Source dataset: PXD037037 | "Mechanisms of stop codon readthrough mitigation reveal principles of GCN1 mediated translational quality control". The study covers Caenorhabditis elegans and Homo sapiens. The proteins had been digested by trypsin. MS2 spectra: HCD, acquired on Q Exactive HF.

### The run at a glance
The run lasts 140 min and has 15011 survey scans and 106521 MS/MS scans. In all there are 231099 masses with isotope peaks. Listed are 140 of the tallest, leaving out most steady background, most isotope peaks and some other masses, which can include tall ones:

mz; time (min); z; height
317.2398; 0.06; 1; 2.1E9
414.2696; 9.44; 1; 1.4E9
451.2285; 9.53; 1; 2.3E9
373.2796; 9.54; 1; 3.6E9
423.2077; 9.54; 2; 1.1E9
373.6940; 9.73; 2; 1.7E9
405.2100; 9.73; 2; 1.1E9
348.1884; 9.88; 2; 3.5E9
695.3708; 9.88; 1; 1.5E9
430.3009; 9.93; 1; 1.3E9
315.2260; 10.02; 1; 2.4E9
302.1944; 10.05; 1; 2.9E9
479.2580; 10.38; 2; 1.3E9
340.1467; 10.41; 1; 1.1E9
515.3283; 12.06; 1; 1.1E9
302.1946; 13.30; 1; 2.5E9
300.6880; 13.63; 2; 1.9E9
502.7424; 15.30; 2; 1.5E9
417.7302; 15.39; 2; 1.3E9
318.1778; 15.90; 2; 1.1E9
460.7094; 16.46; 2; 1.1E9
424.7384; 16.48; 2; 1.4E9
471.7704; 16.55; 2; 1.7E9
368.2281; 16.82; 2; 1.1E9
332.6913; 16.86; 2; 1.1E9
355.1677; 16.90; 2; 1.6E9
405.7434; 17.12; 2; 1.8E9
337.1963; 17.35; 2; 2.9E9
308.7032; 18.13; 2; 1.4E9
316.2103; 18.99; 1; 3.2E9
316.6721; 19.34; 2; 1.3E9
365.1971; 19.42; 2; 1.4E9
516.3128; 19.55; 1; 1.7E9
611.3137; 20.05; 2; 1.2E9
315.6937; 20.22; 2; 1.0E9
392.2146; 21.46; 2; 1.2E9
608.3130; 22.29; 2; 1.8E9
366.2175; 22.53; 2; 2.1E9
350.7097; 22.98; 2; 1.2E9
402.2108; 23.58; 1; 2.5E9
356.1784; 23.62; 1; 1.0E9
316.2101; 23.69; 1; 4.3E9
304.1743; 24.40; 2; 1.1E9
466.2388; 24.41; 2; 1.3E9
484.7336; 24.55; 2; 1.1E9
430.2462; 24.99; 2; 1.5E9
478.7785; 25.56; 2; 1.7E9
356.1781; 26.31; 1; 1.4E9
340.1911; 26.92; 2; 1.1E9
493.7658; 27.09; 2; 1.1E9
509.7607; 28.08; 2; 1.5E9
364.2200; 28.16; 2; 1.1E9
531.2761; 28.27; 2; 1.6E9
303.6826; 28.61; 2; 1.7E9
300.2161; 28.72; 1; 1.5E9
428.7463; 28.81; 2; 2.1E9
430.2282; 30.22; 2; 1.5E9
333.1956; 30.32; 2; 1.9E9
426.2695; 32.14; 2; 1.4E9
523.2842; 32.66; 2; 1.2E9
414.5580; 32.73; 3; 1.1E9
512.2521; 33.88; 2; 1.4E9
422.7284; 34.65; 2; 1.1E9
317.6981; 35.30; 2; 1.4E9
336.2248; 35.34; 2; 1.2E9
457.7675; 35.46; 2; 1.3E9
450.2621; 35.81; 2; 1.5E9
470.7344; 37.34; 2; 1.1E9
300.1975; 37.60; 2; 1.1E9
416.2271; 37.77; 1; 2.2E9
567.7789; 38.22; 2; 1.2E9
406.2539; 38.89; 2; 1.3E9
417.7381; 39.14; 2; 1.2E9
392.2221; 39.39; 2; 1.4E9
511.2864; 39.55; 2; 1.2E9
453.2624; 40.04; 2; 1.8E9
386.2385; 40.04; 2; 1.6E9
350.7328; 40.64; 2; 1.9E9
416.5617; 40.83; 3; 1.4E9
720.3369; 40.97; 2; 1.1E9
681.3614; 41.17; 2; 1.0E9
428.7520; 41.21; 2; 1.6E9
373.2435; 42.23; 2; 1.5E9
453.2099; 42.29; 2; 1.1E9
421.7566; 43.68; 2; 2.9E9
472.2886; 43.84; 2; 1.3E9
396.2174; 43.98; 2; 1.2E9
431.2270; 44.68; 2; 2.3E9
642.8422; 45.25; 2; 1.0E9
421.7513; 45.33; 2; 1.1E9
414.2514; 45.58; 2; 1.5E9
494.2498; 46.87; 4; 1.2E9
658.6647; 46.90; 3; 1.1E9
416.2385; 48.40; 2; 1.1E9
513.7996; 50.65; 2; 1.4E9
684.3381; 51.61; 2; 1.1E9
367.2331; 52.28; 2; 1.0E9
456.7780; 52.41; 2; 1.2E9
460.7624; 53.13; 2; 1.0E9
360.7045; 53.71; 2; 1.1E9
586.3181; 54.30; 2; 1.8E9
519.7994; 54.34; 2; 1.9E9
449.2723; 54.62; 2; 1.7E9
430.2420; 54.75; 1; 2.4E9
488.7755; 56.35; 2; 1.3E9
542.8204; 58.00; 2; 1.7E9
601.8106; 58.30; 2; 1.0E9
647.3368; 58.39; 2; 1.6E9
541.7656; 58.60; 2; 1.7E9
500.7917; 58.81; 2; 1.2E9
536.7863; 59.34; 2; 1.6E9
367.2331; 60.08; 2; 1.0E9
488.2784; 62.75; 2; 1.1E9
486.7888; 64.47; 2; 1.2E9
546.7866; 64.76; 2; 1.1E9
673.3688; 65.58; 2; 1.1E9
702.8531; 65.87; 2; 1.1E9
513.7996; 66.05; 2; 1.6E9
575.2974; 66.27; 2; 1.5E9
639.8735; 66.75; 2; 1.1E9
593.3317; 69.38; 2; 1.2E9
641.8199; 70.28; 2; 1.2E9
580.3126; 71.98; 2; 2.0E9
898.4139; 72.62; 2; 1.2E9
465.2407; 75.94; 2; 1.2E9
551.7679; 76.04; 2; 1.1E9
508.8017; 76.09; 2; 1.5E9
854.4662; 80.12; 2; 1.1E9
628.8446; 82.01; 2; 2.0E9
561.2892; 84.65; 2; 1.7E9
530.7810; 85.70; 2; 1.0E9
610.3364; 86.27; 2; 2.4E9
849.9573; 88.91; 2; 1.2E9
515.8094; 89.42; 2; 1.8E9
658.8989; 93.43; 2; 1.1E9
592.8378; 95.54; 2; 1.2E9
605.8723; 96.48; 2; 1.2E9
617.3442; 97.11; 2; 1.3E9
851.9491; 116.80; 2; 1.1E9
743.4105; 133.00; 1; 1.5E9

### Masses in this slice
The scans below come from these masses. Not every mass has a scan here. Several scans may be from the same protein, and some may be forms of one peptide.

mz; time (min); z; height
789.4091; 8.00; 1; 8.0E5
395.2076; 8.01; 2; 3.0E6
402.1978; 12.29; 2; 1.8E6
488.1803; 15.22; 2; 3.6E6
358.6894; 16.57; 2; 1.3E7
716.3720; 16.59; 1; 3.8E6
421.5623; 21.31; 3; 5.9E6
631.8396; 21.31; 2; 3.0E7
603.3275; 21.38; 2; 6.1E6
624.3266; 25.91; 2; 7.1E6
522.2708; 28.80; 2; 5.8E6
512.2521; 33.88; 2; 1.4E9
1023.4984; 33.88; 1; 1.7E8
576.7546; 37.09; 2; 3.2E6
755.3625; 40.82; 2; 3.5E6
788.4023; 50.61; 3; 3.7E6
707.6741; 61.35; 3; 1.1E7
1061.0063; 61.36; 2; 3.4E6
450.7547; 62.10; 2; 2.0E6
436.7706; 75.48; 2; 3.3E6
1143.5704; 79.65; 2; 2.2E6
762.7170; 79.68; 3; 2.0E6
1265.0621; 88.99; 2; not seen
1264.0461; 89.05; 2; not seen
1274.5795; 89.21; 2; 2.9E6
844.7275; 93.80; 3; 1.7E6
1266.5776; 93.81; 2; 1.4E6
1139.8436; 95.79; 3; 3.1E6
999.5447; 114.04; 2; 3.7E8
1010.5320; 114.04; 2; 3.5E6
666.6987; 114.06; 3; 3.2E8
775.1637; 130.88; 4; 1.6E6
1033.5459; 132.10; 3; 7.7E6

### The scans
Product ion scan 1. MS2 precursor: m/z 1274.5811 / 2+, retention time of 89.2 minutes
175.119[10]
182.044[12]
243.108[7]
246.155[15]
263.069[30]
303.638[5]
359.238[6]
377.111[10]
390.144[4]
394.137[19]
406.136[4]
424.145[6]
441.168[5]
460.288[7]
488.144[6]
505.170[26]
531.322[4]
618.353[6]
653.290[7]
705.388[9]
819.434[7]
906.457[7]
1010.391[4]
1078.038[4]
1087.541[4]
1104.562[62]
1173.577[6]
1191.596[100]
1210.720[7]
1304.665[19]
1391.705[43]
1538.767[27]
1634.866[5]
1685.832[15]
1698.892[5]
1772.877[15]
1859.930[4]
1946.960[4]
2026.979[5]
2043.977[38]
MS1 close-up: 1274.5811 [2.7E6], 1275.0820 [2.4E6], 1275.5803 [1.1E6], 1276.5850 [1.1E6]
Annotation: y1 +R 175.12 | y2 +A 246.16 | y3 +I 359.24 | y4 +T 460.29 | y5 +A 531.32 | y6 +S 618.35 | y7 +S 705.39 | y8 +N 819.43 | y9 +S 906.46 | y11 +PT 1104.56 | y12 +S 1191.60 | y13 +I 1304.67 | y14 +S 1391.71 | y15 +F 1538.77 | y16 +F 1685.83 | y17 +S 1772.88 | y18 +S 1859.93 | y19 +S 1946.96 | y20 +P 2043.98 | b2 +DM[+15.9949] 263.07 | b3 +N 377.11 | b4 +Q 505.17 | b9 1010.39 | y11-NH3 1087.54 | y12-H2O 1173.58 | y20-NH3 2026.98 | b4-CH4SO 441.17 | b4-NH3 488.14 | int(NQ) 243.11 | int(M[+15.9949]NQ) 390.14 | int(PSSSFF) 653.29
Candidate peptides:
  DM[+15.9949]NQPSSSFFSISPTSNSSATIAR: 0.99

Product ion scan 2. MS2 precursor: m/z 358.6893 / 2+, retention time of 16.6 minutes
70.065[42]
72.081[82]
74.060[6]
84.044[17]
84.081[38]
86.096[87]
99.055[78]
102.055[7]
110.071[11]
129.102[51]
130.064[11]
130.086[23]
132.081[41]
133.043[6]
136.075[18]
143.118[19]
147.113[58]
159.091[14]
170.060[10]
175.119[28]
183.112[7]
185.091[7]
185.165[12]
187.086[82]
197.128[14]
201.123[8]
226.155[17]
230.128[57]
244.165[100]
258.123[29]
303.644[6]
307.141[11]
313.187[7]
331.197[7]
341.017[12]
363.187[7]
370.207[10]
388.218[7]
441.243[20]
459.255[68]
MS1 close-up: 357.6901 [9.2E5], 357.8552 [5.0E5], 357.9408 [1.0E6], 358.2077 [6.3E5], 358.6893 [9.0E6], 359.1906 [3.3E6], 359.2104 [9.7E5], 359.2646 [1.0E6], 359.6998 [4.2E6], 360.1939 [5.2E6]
Annotation: y1 +K 147.11 | y2 +P 244.17 | y3 +S 331.20 | y4 +G 388.22 | y5 +A 459.26 | y5^2 230.13 | b2 +AW 258.12 | y1-H2O 129.10 | y1-NH3 130.09 | y2-H2O 226.16 | y3-H2O 313.19 | y4-H2O 370.21 | y5-H2O 441.24 | Imm-P 70.07 | Imm-K-NH3 84.08 | Imm-W 159.09
Candidate peptides:
  AWAGSPK: 0.99

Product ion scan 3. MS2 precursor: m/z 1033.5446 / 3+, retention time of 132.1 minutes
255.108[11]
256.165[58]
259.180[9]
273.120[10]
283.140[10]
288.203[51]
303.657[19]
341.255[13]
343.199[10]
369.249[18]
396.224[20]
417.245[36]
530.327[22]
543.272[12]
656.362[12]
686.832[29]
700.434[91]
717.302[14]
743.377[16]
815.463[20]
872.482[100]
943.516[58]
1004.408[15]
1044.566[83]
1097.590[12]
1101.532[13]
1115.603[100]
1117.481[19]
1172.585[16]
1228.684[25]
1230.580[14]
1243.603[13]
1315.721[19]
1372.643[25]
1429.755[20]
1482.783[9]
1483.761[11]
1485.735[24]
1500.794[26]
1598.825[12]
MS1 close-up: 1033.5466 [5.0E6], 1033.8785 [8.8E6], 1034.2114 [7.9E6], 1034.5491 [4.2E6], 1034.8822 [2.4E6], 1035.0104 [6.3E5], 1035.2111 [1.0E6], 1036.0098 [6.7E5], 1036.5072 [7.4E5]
Annotation: y2 +LR 288.20 | y3 +E 417.25 | y4 +I 530.33 | y6 +GL 700.43 | y7 +D 815.46 | y8 +G 872.48 | y9 +A 943.52 | y10 +T 1044.57 | y11 +A 1115.60 | y12 +L 1228.68 | y13 +S 1315.72 | y14 +N 1429.76 | y15 +A 1500.79 | b3 +AAI 256.17 | b4 +I 369.25 | b7 +SAE 656.36 | b11 1101.53 | b12 +A 1172.59 | b13 +A 1243.60 | b14 +E 1372.64 | b14^2 686.83 | b15 +L 1485.74 | b15^2 743.38 | b16 +I 1598.83 | y11-H2O 1097.59 | y15-H2O 1482.78 | y15-NH3 1483.76 | a4 341.26 | int(ANS-H2O) 255.11 | int(ANS) 273.12
Candidate peptides:
  AAIISAEGDSK[+58.0055]AAELIANSLATAGDGLIELR: 0.70

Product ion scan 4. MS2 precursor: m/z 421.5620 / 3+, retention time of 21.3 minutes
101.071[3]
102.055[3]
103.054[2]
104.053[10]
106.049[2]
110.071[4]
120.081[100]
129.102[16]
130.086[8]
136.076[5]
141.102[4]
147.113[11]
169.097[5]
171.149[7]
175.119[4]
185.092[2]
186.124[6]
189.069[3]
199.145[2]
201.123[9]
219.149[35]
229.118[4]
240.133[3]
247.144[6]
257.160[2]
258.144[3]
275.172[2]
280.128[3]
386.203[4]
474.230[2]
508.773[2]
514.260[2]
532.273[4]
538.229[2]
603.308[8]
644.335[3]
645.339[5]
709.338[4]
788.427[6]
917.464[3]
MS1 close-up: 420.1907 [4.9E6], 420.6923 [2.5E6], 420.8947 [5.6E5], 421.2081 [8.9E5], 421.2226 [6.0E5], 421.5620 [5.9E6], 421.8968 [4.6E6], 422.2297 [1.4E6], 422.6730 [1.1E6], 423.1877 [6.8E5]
Annotation: y1 +K 147.11 | y2 +Q 275.17 | y4 +EQ 532.27 | y5 +A 603.31 | y6 +K[+57.0215] 788.43 | y7 +E 917.46 | y8^2 +V 508.77 | b2 +FV 247.14 | y1-H2O 129.10 | y1-NH3 130.09 | y2-H2O 257.16 | y2-NH3 258.14 | y3-NH3 386.20 | y4-H2O 514.26 | a2 219.15 | int(VV-CO) 171.15 | int(VV) 199.15 | int(VE-CO) 201.12 | int(VE) 229.12 | Imm-Q 101.07 | Imm-E 102.06 | Imm-F 120.08
Candidate peptides:
  FVVEK[+57.0215]AEQQK: 0.90

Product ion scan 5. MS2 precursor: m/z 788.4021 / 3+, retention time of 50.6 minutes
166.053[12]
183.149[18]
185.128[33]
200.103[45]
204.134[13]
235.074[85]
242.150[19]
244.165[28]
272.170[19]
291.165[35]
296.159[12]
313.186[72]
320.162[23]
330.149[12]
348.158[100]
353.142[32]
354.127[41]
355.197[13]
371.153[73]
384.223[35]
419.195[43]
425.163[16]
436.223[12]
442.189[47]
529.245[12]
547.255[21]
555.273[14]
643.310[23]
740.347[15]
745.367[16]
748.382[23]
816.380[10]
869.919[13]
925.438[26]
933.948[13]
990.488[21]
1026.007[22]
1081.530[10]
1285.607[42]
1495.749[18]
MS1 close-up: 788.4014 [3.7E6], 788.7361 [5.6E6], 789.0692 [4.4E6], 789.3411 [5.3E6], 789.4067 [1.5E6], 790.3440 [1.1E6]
Annotation: y2 +GK 204.13 | y3 +S 291.17 | y8 816.38 | y12 1285.61 | y12^2 643.31 | y14 +PI 1495.75 | y14^2 748.38 | y16^2 +NE 869.92 | y17^2 +Q 933.95 | y18^2 +L 990.49 | y19^2 +A 1026.01 | b2 +AL 185.13 | b3 +Q 313.19 | b4 +A 384.22 | y17-NH3^2 925.44 | y20-NH3^2 1081.53 | b3-NH3 296.16
Candidate peptides:
  ALQALQNEPIPERSPQNGESGK: 0.90

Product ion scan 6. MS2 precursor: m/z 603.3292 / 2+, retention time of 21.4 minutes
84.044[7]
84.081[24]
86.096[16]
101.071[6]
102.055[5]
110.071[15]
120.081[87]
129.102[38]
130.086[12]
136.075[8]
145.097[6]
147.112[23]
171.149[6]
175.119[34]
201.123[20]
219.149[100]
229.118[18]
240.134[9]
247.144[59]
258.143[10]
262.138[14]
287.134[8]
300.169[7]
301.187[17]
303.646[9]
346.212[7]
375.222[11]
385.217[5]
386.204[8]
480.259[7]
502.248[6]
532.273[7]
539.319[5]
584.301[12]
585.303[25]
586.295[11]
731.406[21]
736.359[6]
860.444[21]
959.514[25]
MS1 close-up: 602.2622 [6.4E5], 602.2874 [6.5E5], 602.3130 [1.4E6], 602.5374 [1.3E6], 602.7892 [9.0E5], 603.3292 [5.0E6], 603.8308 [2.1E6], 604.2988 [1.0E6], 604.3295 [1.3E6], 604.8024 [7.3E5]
Relative to scan 4, this peptide measures about 57.02 Da lighter. The peaks in common include scan 4's b2, y1 and y4. Shifted by that mass, divided by the ion's charge: scan 4's y6 to 731.41, y7 to 860.44, y8^2 to 480.26.
Annotation: y1 +K 147.11 | y4 +EQQ 532.27 | y6 +KA 731.41 | y7 +E 860.44 | y8 +V 959.51 | y8^2 480.26 | b2 +FV 247.14 | b3 +V 346.21 | y1-H2O 129.10 | y1-NH3 130.09 | y2-NH3 258.14 | y3-H2O 385.22 | y3-NH3 386.20 | y5-H2O 585.30 | a2 219.15 | int(VE-CO) 201.12 | int(VE) 229.12 | Imm-E-H2O 84.04 | Imm-K-NH3 84.08 | Imm-Q 101.07 | Imm-E 102.06 | Imm-F 120.08
Candidate peptides:
  FVVEKAEQQK: 0.99

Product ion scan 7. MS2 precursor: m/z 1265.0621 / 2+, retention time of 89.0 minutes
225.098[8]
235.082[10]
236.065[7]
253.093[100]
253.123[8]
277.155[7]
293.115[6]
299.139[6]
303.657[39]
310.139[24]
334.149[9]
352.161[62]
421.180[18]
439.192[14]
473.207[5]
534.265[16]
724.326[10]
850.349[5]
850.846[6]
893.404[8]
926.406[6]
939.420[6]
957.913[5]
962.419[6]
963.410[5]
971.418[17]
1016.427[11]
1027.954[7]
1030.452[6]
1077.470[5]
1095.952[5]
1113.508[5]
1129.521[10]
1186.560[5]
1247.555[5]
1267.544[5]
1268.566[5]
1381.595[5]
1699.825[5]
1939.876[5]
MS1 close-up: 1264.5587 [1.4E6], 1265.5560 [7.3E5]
Annotation: y2 +YQ 310.14 | y3 +Y 473.21 | b2 +DH 253.09 | b3 +V 352.16 | b4 +S 439.19 | b7 +LGD 724.33 | b9 +YE 1016.43 | b10 +I 1129.52 | b12 +HD 1381.60 | b15^2 +GM[+15.9949]N 850.35 | b17^2 +LE 971.42 | b18^2 +L 1027.95 | y2-NH3 293.12 | y14-H2O^2 893.40 | b2-H2O 235.08 | b3-H2O 334.15 | b4-H2O 421.18 | b5-H2O 534.27 | b17-H2O^2 962.42 | a2 225.10 | int(LY) 277.16 | b15^2 M+1 850.85
Candidate peptides:
  DHVSLGDYEIHDGM[+15.9949]NLELYYQ via the M+2 peak: 0.99

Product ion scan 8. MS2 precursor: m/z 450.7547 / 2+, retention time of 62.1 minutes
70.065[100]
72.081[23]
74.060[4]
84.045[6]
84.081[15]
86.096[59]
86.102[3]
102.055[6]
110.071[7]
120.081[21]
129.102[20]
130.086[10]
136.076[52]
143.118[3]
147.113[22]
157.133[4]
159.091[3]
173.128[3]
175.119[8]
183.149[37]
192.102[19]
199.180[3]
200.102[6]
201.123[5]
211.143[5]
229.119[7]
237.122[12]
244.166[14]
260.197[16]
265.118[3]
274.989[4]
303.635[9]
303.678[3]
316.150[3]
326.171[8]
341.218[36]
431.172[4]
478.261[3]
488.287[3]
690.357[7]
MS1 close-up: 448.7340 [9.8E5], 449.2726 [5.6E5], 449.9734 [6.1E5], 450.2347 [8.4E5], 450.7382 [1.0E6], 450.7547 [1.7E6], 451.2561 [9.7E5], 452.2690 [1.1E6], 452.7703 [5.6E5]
Annotation: y1 +K 147.11 | y2 +L 260.20 | y6 690.36 | b2 +PI 211.14 | b3 +D 326.17 | y1-H2O 129.10 | y1-NH3 130.09 | a2 183.15 | int(LS-CO) 173.13 | int(LS) 201.12 | int(ID) 229.12 | int(DLS) 316.15 | Imm-P 70.07 | Imm-K-NH3 84.08 | Imm-L/I 86.10
Candidate peptides:
  PIDLSDLK: 0.25

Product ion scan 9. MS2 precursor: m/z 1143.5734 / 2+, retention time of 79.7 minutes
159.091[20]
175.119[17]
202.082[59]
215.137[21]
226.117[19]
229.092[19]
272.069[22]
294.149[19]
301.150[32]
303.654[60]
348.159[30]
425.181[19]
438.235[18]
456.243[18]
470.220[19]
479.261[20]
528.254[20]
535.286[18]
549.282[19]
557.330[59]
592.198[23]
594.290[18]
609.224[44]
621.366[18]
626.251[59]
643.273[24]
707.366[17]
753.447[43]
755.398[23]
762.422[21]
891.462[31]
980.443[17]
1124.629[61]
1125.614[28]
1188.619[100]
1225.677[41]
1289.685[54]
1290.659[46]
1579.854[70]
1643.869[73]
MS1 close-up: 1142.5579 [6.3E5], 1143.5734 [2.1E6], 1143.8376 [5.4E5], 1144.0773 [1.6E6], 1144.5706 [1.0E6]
Annotation: y2 +M[+15.9949]K 294.15 | y5 +GLA 535.29 | y7 +LN 762.42 | y8 +E 891.46 | y11 +PTV 1188.62 | y12 +T 1289.69 | y16 1643.87 | b2 +SN 202.08 | b3 +V 301.15 | b6 +NNN 643.27 | y3-NH3 348.16 | y11-CH4SO 1124.63 | y12-CH4SO 1225.68 | b6-NH3 626.25 | b10-NH3 980.44 | int(IT) 215.14 | int(NN) 229.09 | int(VELN) 456.24
Candidate peptides:
  SNVNNNPGSITPTVELNGLAM[+15.9949]K: 0.90

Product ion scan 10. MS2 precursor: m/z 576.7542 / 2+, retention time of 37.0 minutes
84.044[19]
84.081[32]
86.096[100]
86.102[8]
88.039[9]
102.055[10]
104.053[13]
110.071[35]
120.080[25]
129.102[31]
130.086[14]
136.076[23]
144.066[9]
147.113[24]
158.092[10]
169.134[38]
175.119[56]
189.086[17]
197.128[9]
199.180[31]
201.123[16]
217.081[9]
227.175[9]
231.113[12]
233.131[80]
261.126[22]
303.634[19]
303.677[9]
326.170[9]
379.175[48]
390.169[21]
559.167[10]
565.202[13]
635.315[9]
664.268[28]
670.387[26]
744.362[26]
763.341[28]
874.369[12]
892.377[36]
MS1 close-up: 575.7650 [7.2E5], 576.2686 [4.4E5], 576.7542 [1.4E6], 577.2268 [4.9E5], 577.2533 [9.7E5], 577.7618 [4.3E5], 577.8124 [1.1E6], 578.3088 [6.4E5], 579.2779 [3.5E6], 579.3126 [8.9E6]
Annotation: y1 +R 175.12 | y4 +C[+57.0215]N[+0.9840]D 565.20 | y5 +V 664.27 | y6 +V 763.34 | y7 +E 892.38 | b2 +M[+15.9949]I 261.13 | b3 +E 390.17 | y1-NH3 158.09 | y7-H2O 874.37 | b2-CH4SO 197.13 | b3-CH4SO 326.17 | a2 233.13 | Imm-E-H2O 84.04 | Imm-L/I 86.10 | Imm-D 88.04 | Imm-E 102.06 | Imm-M 104.05
Candidate peptides:
  M[+15.9949]IEVVC[+57.0215]N[+0.9840]DR: 0.90

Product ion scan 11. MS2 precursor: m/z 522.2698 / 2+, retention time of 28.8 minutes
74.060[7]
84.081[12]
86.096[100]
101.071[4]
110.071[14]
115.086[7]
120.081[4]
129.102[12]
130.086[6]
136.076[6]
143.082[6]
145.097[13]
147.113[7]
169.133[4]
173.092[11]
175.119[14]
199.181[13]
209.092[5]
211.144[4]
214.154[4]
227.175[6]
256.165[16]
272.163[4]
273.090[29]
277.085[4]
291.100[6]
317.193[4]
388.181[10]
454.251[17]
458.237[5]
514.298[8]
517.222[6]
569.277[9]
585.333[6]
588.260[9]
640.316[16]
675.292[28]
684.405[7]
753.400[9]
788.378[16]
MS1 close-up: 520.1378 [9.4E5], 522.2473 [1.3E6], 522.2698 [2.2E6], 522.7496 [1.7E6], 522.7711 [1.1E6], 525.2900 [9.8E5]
Annotation: y1 +K 147.11 | y4 +GD[-18.0106]S 388.18 | y5 +E 517.22 | y6 +A 588.26 | y7 +S 675.29 | y8 +I 788.38 | b2 +AA 143.08 | b3 +I 256.17 | y1-H2O 129.10 | y1-NH3 130.09 | a2 115.09 | int(II-CO) 199.18 | int(II) 227.18 | Imm-K-NH3 84.08 | Imm-L/I 86.10
Candidate peptides:
  AAIISAEGD[-18.0106]SK: 0.75
  AAIISAEGDS[-18.0106]K: 0.10
Same sequence; the site is what is uncertain.

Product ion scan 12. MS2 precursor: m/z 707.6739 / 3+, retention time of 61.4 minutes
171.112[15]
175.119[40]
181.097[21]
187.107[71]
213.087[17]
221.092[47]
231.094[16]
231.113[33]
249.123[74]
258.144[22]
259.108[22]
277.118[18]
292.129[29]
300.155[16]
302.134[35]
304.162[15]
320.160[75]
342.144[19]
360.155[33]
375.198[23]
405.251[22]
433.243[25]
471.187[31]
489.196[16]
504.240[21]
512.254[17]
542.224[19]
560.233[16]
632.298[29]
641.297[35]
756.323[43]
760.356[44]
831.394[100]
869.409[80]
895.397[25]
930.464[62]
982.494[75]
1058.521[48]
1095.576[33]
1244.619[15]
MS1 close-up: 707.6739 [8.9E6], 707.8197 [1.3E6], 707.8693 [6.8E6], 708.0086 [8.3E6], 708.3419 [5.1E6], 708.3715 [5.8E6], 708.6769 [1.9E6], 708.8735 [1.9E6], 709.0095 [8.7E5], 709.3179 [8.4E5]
Annotation: y1 +R 175.12 | y2 +E 304.16 | y3 +A 375.20 | y4 +E 504.24 | y5 +Q 632.30 | y6 +Q 760.36 | y7 +A 831.39 | y8 +V 930.46 | y9 +Q 1058.52 | y10 +K[+58.0055] 1244.62 | b2 +EF 277.12 | b2-H2O 259.11 | b3-H2O 360.16 | b4-H2O 489.20 | b5-H2O 560.23 | a2 249.12 | int(AV) 171.11 | int(AK[+58.0055]) 258.14 | int(EAV) 300.16 | int(TEA) 302.13
Candidate peptides:
  EFTEAVEAK[+58.0055]QVAQQEAER: 0.75

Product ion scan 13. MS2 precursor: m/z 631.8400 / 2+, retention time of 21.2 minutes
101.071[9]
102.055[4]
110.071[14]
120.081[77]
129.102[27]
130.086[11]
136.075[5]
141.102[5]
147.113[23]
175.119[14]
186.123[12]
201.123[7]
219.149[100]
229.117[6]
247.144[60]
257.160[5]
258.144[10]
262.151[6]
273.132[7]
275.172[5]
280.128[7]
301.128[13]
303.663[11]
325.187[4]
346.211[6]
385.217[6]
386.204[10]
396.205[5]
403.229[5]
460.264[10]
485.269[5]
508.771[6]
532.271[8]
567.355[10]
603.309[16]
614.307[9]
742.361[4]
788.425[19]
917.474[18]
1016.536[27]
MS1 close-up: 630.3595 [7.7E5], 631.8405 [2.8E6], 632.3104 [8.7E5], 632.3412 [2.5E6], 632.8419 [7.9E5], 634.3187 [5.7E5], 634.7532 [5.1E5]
The same neutral mass as scan 4, in a different charge state and at about the same time. Shared peaks include scan 4's b2, y1, y2, y4, y5, y6, y7 and y8^2.
Annotation: y1 +K 147.11 | y2 +Q 275.17 | y3 +Q 403.23 | y4 +E 532.27 | y5 +A 603.31 | y6 +K[+57.0215] 788.43 | y7 +E 917.47 | y8 +V 1016.54 | y8^2 508.77 | b2 +FV 247.14 | b3 +V 346.21 | y1-H2O 129.10 | y1-NH3 130.09 | y2-H2O 257.16 | y2-NH3 258.14 | y3-H2O 385.22 | y3-NH3 386.20 | a2 219.15 | int(VE-CO) 201.12 | int(VE) 229.12 | int(VEK[+57.0215]A) 485.27 | Imm-Q 101.07 | Imm-E 102.06 | Imm-F 120.08
Candidate peptides:
  FVVEK[+57.0215]AEQQK: 0.75

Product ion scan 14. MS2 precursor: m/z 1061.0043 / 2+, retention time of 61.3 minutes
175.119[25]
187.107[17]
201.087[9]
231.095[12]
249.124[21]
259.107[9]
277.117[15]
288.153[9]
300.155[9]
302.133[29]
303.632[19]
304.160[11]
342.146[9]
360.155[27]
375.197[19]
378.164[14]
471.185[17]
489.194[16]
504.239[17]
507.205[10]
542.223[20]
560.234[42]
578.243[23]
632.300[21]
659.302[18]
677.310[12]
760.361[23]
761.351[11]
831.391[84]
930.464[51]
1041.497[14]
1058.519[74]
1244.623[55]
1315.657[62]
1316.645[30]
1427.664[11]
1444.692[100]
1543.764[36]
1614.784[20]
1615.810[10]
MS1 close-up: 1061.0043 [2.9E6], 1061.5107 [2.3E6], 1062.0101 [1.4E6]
Annotation: y1 +R 175.12 | y2 +E 304.16 | y3 +A 375.20 | y4 +E 504.24 | y5 +Q 632.30 | y6 +Q 760.36 | y7 +A 831.39 | y8 +V 930.46 | y9 +Q 1058.52 | y10 +K[+58.0055] 1244.62 | y11 +A 1315.66 | y12 +E 1444.69 | y13 +V 1543.76 | y14 +A 1614.78 | b2 +EF 277.12 | b3 +T 378.16 | b4 +E 507.21 | b5 +A 578.24 | b6 +V 677.31 | y9-NH3 1041.50 | y12-NH3 1427.66 | b2-H2O 259.11 | b3-H2O 360.16 | b4-H2O 489.19 | b5-H2O 560.23 | b6-H2O 659.30 | a2 249.12 | int(EA) 201.09 | int(TE) 231.10 | int(EAV) 300.16 | int(TEA) 302.13
Candidate peptides:
  EFTEAVEAK[+58.0055]QVAQQEAER: 0.75

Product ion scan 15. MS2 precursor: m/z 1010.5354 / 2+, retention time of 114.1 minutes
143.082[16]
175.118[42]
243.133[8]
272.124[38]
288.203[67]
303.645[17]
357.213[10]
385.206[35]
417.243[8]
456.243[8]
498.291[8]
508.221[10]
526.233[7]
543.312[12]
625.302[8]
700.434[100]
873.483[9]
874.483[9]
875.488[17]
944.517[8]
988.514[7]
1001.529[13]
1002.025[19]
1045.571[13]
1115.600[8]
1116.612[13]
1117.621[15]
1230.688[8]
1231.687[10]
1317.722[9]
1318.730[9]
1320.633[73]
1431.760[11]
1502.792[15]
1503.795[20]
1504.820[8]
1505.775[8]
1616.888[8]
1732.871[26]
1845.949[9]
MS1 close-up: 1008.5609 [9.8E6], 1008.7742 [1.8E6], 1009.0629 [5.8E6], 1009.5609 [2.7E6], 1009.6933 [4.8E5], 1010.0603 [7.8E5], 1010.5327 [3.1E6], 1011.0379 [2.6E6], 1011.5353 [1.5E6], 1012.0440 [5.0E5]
Annotation: -
Candidate peptides: unidentified

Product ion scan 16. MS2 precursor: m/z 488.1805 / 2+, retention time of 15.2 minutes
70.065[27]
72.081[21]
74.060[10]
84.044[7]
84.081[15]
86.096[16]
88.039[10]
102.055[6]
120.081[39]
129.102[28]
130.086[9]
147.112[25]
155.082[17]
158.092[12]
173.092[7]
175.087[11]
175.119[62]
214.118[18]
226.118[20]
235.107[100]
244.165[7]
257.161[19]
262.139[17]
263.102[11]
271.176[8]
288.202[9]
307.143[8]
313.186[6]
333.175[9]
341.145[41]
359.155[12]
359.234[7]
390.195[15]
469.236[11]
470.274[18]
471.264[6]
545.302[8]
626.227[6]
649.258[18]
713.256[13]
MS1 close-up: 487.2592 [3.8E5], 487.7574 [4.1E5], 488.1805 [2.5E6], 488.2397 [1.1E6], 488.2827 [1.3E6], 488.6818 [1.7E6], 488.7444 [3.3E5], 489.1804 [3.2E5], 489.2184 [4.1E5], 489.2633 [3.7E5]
Annotation: y1 +K 147.11 | y2 +C[+57.0215] 307.14 | y5 +GDM[+15.9949] 626.23 | y6 +S 713.26 | b2 +DF 263.10 | y1-H2O 129.10 | y1-NH3 130.09 | y6-CH4SO 649.26 | a1 88.04 | a2 235.11 | Imm-K-NH3 84.08 | Imm-F 120.08
Candidate peptides:
  DFSGDM[+15.9949]C[+57.0215]K: 0.99

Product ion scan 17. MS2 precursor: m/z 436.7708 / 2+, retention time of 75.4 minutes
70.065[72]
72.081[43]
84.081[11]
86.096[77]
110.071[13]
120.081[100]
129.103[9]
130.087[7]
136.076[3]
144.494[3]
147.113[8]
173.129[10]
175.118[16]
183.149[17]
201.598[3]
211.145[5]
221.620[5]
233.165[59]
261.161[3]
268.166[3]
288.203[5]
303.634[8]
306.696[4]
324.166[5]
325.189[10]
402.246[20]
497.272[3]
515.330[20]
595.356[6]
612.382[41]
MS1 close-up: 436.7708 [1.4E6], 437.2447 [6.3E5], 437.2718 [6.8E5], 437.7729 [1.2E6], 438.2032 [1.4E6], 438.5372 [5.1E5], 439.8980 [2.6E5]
Annotation: y1 +R 175.12 | y2 +I 288.20 | y3 +N 402.25 | y4 +L 515.33 | y5 +P 612.38 | y5^2 306.70 | b2 +FL 261.16 | y5-NH3 595.36 | a2 233.17 | int(LP-CO) 183.15 | int(LP) 211.15 | int(PLN) 325.19 | Imm-P 70.07 | Imm-L/I 86.10 | Imm-F 120.08
Candidate peptides:
  FLPLNIR: 0.99

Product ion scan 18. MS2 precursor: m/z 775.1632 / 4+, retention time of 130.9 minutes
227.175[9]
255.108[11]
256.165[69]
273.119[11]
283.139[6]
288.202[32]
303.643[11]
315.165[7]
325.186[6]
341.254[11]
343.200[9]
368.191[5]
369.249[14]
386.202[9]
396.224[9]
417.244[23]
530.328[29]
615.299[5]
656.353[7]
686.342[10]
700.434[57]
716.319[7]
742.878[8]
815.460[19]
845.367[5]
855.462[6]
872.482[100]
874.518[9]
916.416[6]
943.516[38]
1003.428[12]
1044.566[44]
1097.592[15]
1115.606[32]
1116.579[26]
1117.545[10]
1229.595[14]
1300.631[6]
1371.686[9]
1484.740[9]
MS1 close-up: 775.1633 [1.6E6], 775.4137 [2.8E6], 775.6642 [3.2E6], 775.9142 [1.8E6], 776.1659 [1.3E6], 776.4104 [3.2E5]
Annotation: y2 +LR 288.20 | y3 +E 417.24 | y4 +I 530.33 | y6 +GL 700.43 | y7 +D 815.46 | y8 +G 872.48 | y9 +A 943.52 | y10 +T 1044.57 | y11 +A 1115.61 | b3 +AAI 256.17 | b4 +I 369.25 | b7 +SAE 656.35 | b14 1371.69 | b14^2 686.34 | b15 +L 1484.74 | b15^2 742.88 | y8-NH3 855.46 | y11-H2O 1097.59 | a4 341.25 | int(II) 227.18 | int(ANS-H2O) 255.11 | int(ANS) 273.12 | int(NSL) 315.17 | int(IANS) 386.20
Candidate peptides:
  AAIISAEGDSK[+57.0215]AAELIANSLATAGDGLIELR: 0.35

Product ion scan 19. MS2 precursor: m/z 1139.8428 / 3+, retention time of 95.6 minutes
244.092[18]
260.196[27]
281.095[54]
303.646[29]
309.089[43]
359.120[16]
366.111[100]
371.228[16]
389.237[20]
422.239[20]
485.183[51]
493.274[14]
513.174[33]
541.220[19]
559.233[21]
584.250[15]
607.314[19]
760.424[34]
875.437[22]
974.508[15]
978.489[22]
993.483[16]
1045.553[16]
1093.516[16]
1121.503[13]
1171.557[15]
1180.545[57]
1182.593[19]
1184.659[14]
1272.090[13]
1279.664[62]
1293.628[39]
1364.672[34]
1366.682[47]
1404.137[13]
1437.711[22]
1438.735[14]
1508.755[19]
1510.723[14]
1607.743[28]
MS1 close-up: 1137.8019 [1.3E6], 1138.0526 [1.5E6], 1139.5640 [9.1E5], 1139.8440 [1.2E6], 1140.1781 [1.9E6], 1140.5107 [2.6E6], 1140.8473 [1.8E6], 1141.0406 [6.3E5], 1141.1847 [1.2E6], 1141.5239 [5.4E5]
Annotation: -
Candidate peptides: no peptide assigned

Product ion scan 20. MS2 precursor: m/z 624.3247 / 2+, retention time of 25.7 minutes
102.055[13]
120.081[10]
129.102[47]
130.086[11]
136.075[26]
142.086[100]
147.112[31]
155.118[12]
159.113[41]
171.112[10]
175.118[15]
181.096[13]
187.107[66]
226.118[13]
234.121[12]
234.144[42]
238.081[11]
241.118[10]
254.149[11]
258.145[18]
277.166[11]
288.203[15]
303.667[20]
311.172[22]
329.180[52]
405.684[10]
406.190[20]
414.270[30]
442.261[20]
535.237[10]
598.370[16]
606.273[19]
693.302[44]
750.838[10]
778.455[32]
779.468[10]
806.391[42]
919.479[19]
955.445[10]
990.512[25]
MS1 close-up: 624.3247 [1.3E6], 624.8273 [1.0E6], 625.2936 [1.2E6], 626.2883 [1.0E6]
Annotation: y1 +K 147.11 | y2 +S 234.14 | y4 +GD 406.19 | y5 +E 535.24 | y6 +A 606.27 | y7 +S 693.30 | y8 +I 806.39 | y9 +I 919.48 | y10 +A 990.51 | b2 +K[+58.0055]A 258.15 | b3 +A 329.18 | b4 +I 442.26 | y1-H2O 129.10 | y1-NH3 130.09 | b2-NH3 241.12 | b3-H2O 311.17 | a1 159.11 | a4 414.27 | Imm-E 102.06
Candidate peptides:
  K[+58.0055]AAIISAEGDSK: 0.75

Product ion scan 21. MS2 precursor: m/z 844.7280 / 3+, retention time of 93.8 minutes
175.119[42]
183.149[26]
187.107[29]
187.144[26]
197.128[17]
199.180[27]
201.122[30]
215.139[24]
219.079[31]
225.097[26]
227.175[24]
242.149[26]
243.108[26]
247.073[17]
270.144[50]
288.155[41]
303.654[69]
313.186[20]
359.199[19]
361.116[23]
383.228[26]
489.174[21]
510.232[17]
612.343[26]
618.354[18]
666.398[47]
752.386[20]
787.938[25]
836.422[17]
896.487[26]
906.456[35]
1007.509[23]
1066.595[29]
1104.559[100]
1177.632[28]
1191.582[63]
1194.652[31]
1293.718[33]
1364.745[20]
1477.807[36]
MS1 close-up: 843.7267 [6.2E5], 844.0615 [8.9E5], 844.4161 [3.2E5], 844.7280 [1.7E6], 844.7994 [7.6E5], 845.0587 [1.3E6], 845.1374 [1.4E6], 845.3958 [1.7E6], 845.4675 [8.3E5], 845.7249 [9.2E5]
Against scan 1, the neutral mass is about 15.99 Da lighter. Recurring here: scan 1's y1, y6, y9, y11 and y12. Moved by the same mass: that scan's b3 to 361.12, b4 to 489.17.
Annotation: y1 +R 175.12 | y6 618.35 | y9 +SNS 906.46 | y10 +T 1007.51 | y11 +P 1104.56 | y12 +S 1191.58 | b2 +DM 247.07 | b3 +N 361.12 | b4 +Q 489.17 | a2 219.08 | int(SIS-H2O) 270.14 | int(SIS) 288.16
Candidate peptides:
  DMNQPSSSFFSISPTSNSSATIAR: 0.90

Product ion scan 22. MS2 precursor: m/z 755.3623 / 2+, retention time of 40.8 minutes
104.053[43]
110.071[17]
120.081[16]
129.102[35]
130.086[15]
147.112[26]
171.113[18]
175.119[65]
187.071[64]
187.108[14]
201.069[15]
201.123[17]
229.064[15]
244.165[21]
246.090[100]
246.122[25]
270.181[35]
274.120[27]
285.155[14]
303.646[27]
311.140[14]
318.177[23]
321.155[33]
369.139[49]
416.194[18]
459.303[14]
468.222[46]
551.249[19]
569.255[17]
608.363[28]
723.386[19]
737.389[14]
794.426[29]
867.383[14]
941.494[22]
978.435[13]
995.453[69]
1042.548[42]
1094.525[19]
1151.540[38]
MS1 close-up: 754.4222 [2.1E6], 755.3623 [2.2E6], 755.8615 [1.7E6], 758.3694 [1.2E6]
Annotation: y1 +K 147.11 | y3 +NG 318.18 | y7 867.38 | y9 +GA 995.45 | y10 +V 1094.53 | y11 +G 1151.54 | b2 +MN 246.09 | b4 +LG 416.19 | y1-H2O 129.10 | y1-NH3 130.09 | y2-NH3 187.11 | y9-NH3 978.44 | b2-NH3 229.06 | int(LGV) 270.18 | int(NLG) 285.16 | Imm-M 104.05
Candidate peptides:
  MNLGVGAYRDDNGK: 0.99

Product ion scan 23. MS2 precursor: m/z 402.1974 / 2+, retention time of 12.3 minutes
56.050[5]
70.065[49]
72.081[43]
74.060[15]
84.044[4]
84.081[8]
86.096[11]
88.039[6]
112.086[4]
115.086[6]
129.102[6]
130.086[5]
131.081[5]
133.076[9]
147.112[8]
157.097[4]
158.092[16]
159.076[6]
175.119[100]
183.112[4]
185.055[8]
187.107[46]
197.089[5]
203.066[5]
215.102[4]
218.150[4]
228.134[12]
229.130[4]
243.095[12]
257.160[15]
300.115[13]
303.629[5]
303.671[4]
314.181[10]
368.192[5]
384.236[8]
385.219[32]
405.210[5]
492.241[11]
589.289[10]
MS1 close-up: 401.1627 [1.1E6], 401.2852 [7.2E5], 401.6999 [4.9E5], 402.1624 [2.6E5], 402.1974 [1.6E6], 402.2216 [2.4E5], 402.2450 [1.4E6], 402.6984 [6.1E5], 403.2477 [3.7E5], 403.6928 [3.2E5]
Annotation: y1 +R 175.12 | y3 +TE 405.21 | y4 +S 492.24 | y5 +P 589.29 | b2 +DV 215.10 | y1-NH3 158.09 | a1 88.04 | a2 187.11 | Imm-P 70.07 | Imm-V 72.08 | Imm-T 74.06 | Imm-E-H2O 84.04 | Imm-R-NH3 112.09
Candidate peptides:
  DVPSTER: 0.90

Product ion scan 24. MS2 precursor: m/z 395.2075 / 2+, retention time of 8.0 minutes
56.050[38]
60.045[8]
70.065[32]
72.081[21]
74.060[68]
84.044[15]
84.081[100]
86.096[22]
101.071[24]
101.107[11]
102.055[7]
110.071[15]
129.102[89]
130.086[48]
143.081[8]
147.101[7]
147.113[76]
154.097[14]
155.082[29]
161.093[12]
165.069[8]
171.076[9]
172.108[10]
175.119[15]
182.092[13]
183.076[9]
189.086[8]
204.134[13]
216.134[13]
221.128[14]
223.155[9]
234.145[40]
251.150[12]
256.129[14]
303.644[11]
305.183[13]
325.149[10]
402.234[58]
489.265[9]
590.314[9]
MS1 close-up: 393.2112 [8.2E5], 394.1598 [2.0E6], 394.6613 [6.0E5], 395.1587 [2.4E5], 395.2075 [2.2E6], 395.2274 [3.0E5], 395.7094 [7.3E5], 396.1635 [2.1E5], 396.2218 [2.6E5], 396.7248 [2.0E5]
Annotation: y1 +K 147.11 | y2 +S 234.15 | y3 +A 305.18 | y4 +P 402.23 | y5 +S 489.27 | y6 +T 590.31 | y1-H2O 129.10 | y1-NH3 130.09 | y2-H2O 216.13 | b2-H2O 182.09 | b2-NH3 183.08 | a1 101.07 | a2 172.11 | int(SPA) 256.13 | Imm-S 60.05 | Imm-P 70.07 | Imm-T 74.06 | Imm-Q-NH3 84.04 | Imm-K-NH3 84.08 | Imm-K 101.11
Candidate peptides:
  QATSPASK: 0.99

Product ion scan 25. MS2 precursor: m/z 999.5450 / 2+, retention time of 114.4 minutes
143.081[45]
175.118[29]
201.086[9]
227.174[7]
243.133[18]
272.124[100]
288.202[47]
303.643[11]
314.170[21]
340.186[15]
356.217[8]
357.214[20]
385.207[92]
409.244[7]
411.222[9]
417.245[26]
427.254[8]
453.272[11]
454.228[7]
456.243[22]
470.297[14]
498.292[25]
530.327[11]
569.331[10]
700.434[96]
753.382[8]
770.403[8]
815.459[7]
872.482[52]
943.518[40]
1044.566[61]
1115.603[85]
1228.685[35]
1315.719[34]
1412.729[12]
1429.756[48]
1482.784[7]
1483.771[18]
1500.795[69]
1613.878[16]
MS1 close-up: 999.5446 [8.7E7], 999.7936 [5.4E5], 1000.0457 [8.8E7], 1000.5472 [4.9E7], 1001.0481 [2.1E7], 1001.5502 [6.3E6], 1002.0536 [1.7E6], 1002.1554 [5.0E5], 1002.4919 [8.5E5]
Annotation: y1 +R 175.12 | y2 +L 288.20 | y3 +E 417.25 | y4 +I 530.33 | y6 +GL 700.43 | y7 +D 815.46 | y8 +G 872.48 | y9 +A 943.52 | y10 +T 1044.57 | y11 +A 1115.60 | y12 +L 1228.69 | y13 +S 1315.72 | y14 +N 1429.76 | y15 +A 1500.80 | y16 +I 1613.88 | b2 +AA 143.08 | b3 +E 272.12 | b4 +L 385.21 | b5 +I 498.29 | b6 +A 569.33 | b8 +NS 770.40 | y14-NH3 1412.73 | y15-H2O 1482.78 | y15-NH3 1483.77 | b8-NH3 753.38 | a4 357.21 | a5 470.30 | int(AE) 201.09 | int(LI) 227.17 | int(EL) 243.13 | int(AEL) 314.17 | int(ELI) 356.22 | int(AELI) 427.25
Candidate peptides:
  AAELIANSLATAGDGLIELR: 0.99

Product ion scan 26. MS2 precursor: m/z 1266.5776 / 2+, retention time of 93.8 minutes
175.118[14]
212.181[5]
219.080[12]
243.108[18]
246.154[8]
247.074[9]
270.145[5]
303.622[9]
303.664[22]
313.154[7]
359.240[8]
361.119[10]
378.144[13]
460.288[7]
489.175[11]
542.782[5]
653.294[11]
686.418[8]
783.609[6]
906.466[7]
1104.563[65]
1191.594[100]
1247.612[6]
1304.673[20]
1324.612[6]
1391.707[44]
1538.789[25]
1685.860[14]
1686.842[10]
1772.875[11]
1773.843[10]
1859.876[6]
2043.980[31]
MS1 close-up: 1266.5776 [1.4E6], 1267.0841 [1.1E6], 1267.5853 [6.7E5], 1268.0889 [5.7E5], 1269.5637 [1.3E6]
The same neutral mass as scan 21, in a different charge state and at about the same time. Shared peaks include scan 21's b2, b3, b4, y1, y9, y11 and y12.
Annotation: y1 +R 175.12 | y2 +A 246.15 | y3 +I 359.24 | y4 +T 460.29 | y9 906.47 | y11 +PT 1104.56 | y12 +S 1191.59 | y13 +I 1304.67 | y14 +S 1391.71 | y15 +F 1538.79 | y16 +F 1685.86 | y17 +S 1772.88 | y18 +S 1859.88 | y20 +PS 2043.98 | b2 +DM 247.07 | b3 +N 361.12 | b4 +Q 489.18 | a2 219.08 | int(NQ) 243.11 | int(PSSSFF) 653.29
Candidate peptides:
  DMNQPSSSFFSISPTSNSSATIAR: 0.90

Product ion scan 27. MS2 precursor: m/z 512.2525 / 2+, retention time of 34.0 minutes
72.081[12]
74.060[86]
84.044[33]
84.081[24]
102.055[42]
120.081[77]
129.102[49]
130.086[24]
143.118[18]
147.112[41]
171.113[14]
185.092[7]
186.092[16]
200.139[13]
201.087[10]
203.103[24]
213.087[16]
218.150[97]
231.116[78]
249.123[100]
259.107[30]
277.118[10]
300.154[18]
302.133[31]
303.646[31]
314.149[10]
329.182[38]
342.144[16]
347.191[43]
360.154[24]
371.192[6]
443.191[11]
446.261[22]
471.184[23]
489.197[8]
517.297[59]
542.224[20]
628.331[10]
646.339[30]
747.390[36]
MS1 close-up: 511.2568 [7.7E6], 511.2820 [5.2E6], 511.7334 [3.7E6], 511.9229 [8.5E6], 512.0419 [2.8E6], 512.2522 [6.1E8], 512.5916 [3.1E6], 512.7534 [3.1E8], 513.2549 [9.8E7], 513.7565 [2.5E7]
Annotation: y1 +K 147.11 | y2 +A 218.15 | y3 +E 347.19 | y4 +V 446.26 | y5 +A 517.30 | y6 +E 646.34 | y7 +T 747.39 | b2 +EF 277.12 | y1-H2O 129.10 | y1-NH3 130.09 | y2-H2O 200.14 | y3-H2O 329.18 | y6-H2O 628.33 | b2-H2O 259.11 | b3-H2O 360.15 | b4-H2O 489.20 | a1 102.06 | a2 249.12 | int(AV-CO) 143.12 | int(AV) 171.11 | int(EA) 201.09 | int(EAV) 300.15 | int(TEA) 302.13 | int(AVEA) 371.19 | Imm-V 72.08 | Imm-T 74.06 | Imm-E-H2O 84.04 | Imm-K-NH3 84.08 | Imm-F 120.08
Candidate peptides:
  EFTEAVEAK: 0.99

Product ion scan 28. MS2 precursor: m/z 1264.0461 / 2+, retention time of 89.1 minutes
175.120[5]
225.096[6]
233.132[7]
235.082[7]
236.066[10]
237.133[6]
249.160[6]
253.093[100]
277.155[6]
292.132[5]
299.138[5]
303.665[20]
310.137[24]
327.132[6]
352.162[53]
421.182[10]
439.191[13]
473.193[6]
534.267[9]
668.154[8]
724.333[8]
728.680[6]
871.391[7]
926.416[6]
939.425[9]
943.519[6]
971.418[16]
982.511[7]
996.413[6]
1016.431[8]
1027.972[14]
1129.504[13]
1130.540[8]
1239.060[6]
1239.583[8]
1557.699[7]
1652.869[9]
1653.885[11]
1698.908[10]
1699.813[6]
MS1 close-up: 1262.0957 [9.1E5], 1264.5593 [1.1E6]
Annotation: y2 +YQ 310.14 | b2 +DH 253.09 | b3 +V 352.16 | b4 +S 439.19 | b7 +LGD 724.33 | b9 +YE 1016.43 | b10 +I 1129.50 | b17^2 971.42 | b18^2 +L 1027.97 | b2-H2O 235.08 | b4-H2O 421.18 | b5-H2O 534.27 | a2 225.10 | int(HV) 237.13 | int(LY-CO) 249.16 | int(LY) 277.16 | int(YY-CO) 299.14 | int(YY) 327.13
Candidate peptides:
  DHVSLGDYEIHDGM[+15.9949]NLELYYQ: 0.90

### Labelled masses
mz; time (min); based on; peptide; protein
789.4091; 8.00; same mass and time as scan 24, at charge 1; QATSPASK; UBTF
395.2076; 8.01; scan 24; QATSPASK; UBTF
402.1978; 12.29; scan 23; DVPSTER; UBTF
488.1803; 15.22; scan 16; DFSGDM[+15.9949]C[+57.0215]K; UBTF
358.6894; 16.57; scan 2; AWAGSPK; PHGDH
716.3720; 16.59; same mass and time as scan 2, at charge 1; AWAGSPK; PHGDH
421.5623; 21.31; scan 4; FVVEK[+57.0215]AEQQK; PHB1
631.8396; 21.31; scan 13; FVVEK[+57.0215]AEQQK (uncertain); PHB1, if the peptide is right
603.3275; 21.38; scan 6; FVVEKAEQQK; PHB1
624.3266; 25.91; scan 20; K[+58.0055]AAIISAEGDSK (uncertain); PHB1, if the peptide is right
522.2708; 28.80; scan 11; AAIISAEGD[-18.0106]SK (site uncertain); PHB1
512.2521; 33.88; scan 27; EFTEAVEAK; PHB1
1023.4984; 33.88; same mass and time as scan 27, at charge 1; EFTEAVEAK; PHB1
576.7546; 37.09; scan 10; M[+15.9949]IEVVC[+57.0215]N[+0.9840]DR; UBL5
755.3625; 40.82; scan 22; MNLGVGAYRDDNGK; GOT2
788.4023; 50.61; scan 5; ALQALQNEPIPERSPQNGESGK; STAU2
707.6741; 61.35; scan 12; EFTEAVEAK[+58.0055]QVAQQEAER (uncertain); PHB1, if the peptide is right
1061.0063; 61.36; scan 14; EFTEAVEAK[+58.0055]QVAQQEAER (uncertain); PHB1, if the peptide is right
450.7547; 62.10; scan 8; PIDLSDLK (only a guess); MCRIP1, if the peptide is right
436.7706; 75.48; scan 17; FLPLNIR; RBBP6
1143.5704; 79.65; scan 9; SNVNNNPGSITPTVELNGLAM[+15.9949]K; STAU2
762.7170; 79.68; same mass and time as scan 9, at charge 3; SNVNNNPGSITPTVELNGLAM[+15.9949]K; STAU2
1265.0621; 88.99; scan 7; DHVSLGDYEIHDGM[+15.9949]NLELYYQ via the M+2 peak; UBL5
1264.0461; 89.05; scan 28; DHVSLGDYEIHDGM[+15.9949]NLELYYQ; UBL5
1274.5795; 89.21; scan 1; DM[+15.9949]NQPSSSFFSISPTSNSSATIAR; STAU2
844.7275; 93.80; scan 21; DMNQPSSSFFSISPTSNSSATIAR; STAU2
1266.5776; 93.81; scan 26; DMNQPSSSFFSISPTSNSSATIAR; STAU2
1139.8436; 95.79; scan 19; no label; -
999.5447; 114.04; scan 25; AAELIANSLATAGDGLIELR; PHB1
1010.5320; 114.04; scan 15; no label; -
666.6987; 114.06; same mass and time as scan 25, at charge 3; AAELIANSLATAGDGLIELR; PHB1
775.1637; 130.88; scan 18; AAIISAEGDSK[+57.0215]AAELIANSLATAGDGLIELR (only a guess); PHB1, if the peptide is right
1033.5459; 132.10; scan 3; AAIISAEGDSK[+58.0055]AAELIANSLATAGDGLIELR (uncertain); PHB1, if the peptide is right

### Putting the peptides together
- Scans 1, 5, 9, 21 and 26: 3 peptides of Double-stranded RNA-binding protein Staufen homolog 2 (STAU2, Q9NUL3, Homo sapiens). These scans cover residues 85-106, 175-196 and 443-466 of its 570 residues.
- Scans 4, 6, 11, 25 and 27: 4 peptides of Prohibitin 1 (PHB1, P35232, Homo sapiens). These scans cover residues 178-186, 198-207 and 209-239 of its 272 residues. Scans 3, 12, 13, 14, 18 and 20 may belong here too.
- Scans 7, 10 and 28: 2 peptides of Ubiquitin-like protein 5 (UBL5, Q9BZL1, Homo sapiens). These scans cover residues 1-9 and 53-73 of its 73 residues.
- Scans 16, 23 and 24: 3 peptides of Nucleolar transcription factor 1 (UBTF, P17480, Homo sapiens). These scans cover residues 62-69, 318-324 and 386-393 of its 764 residues.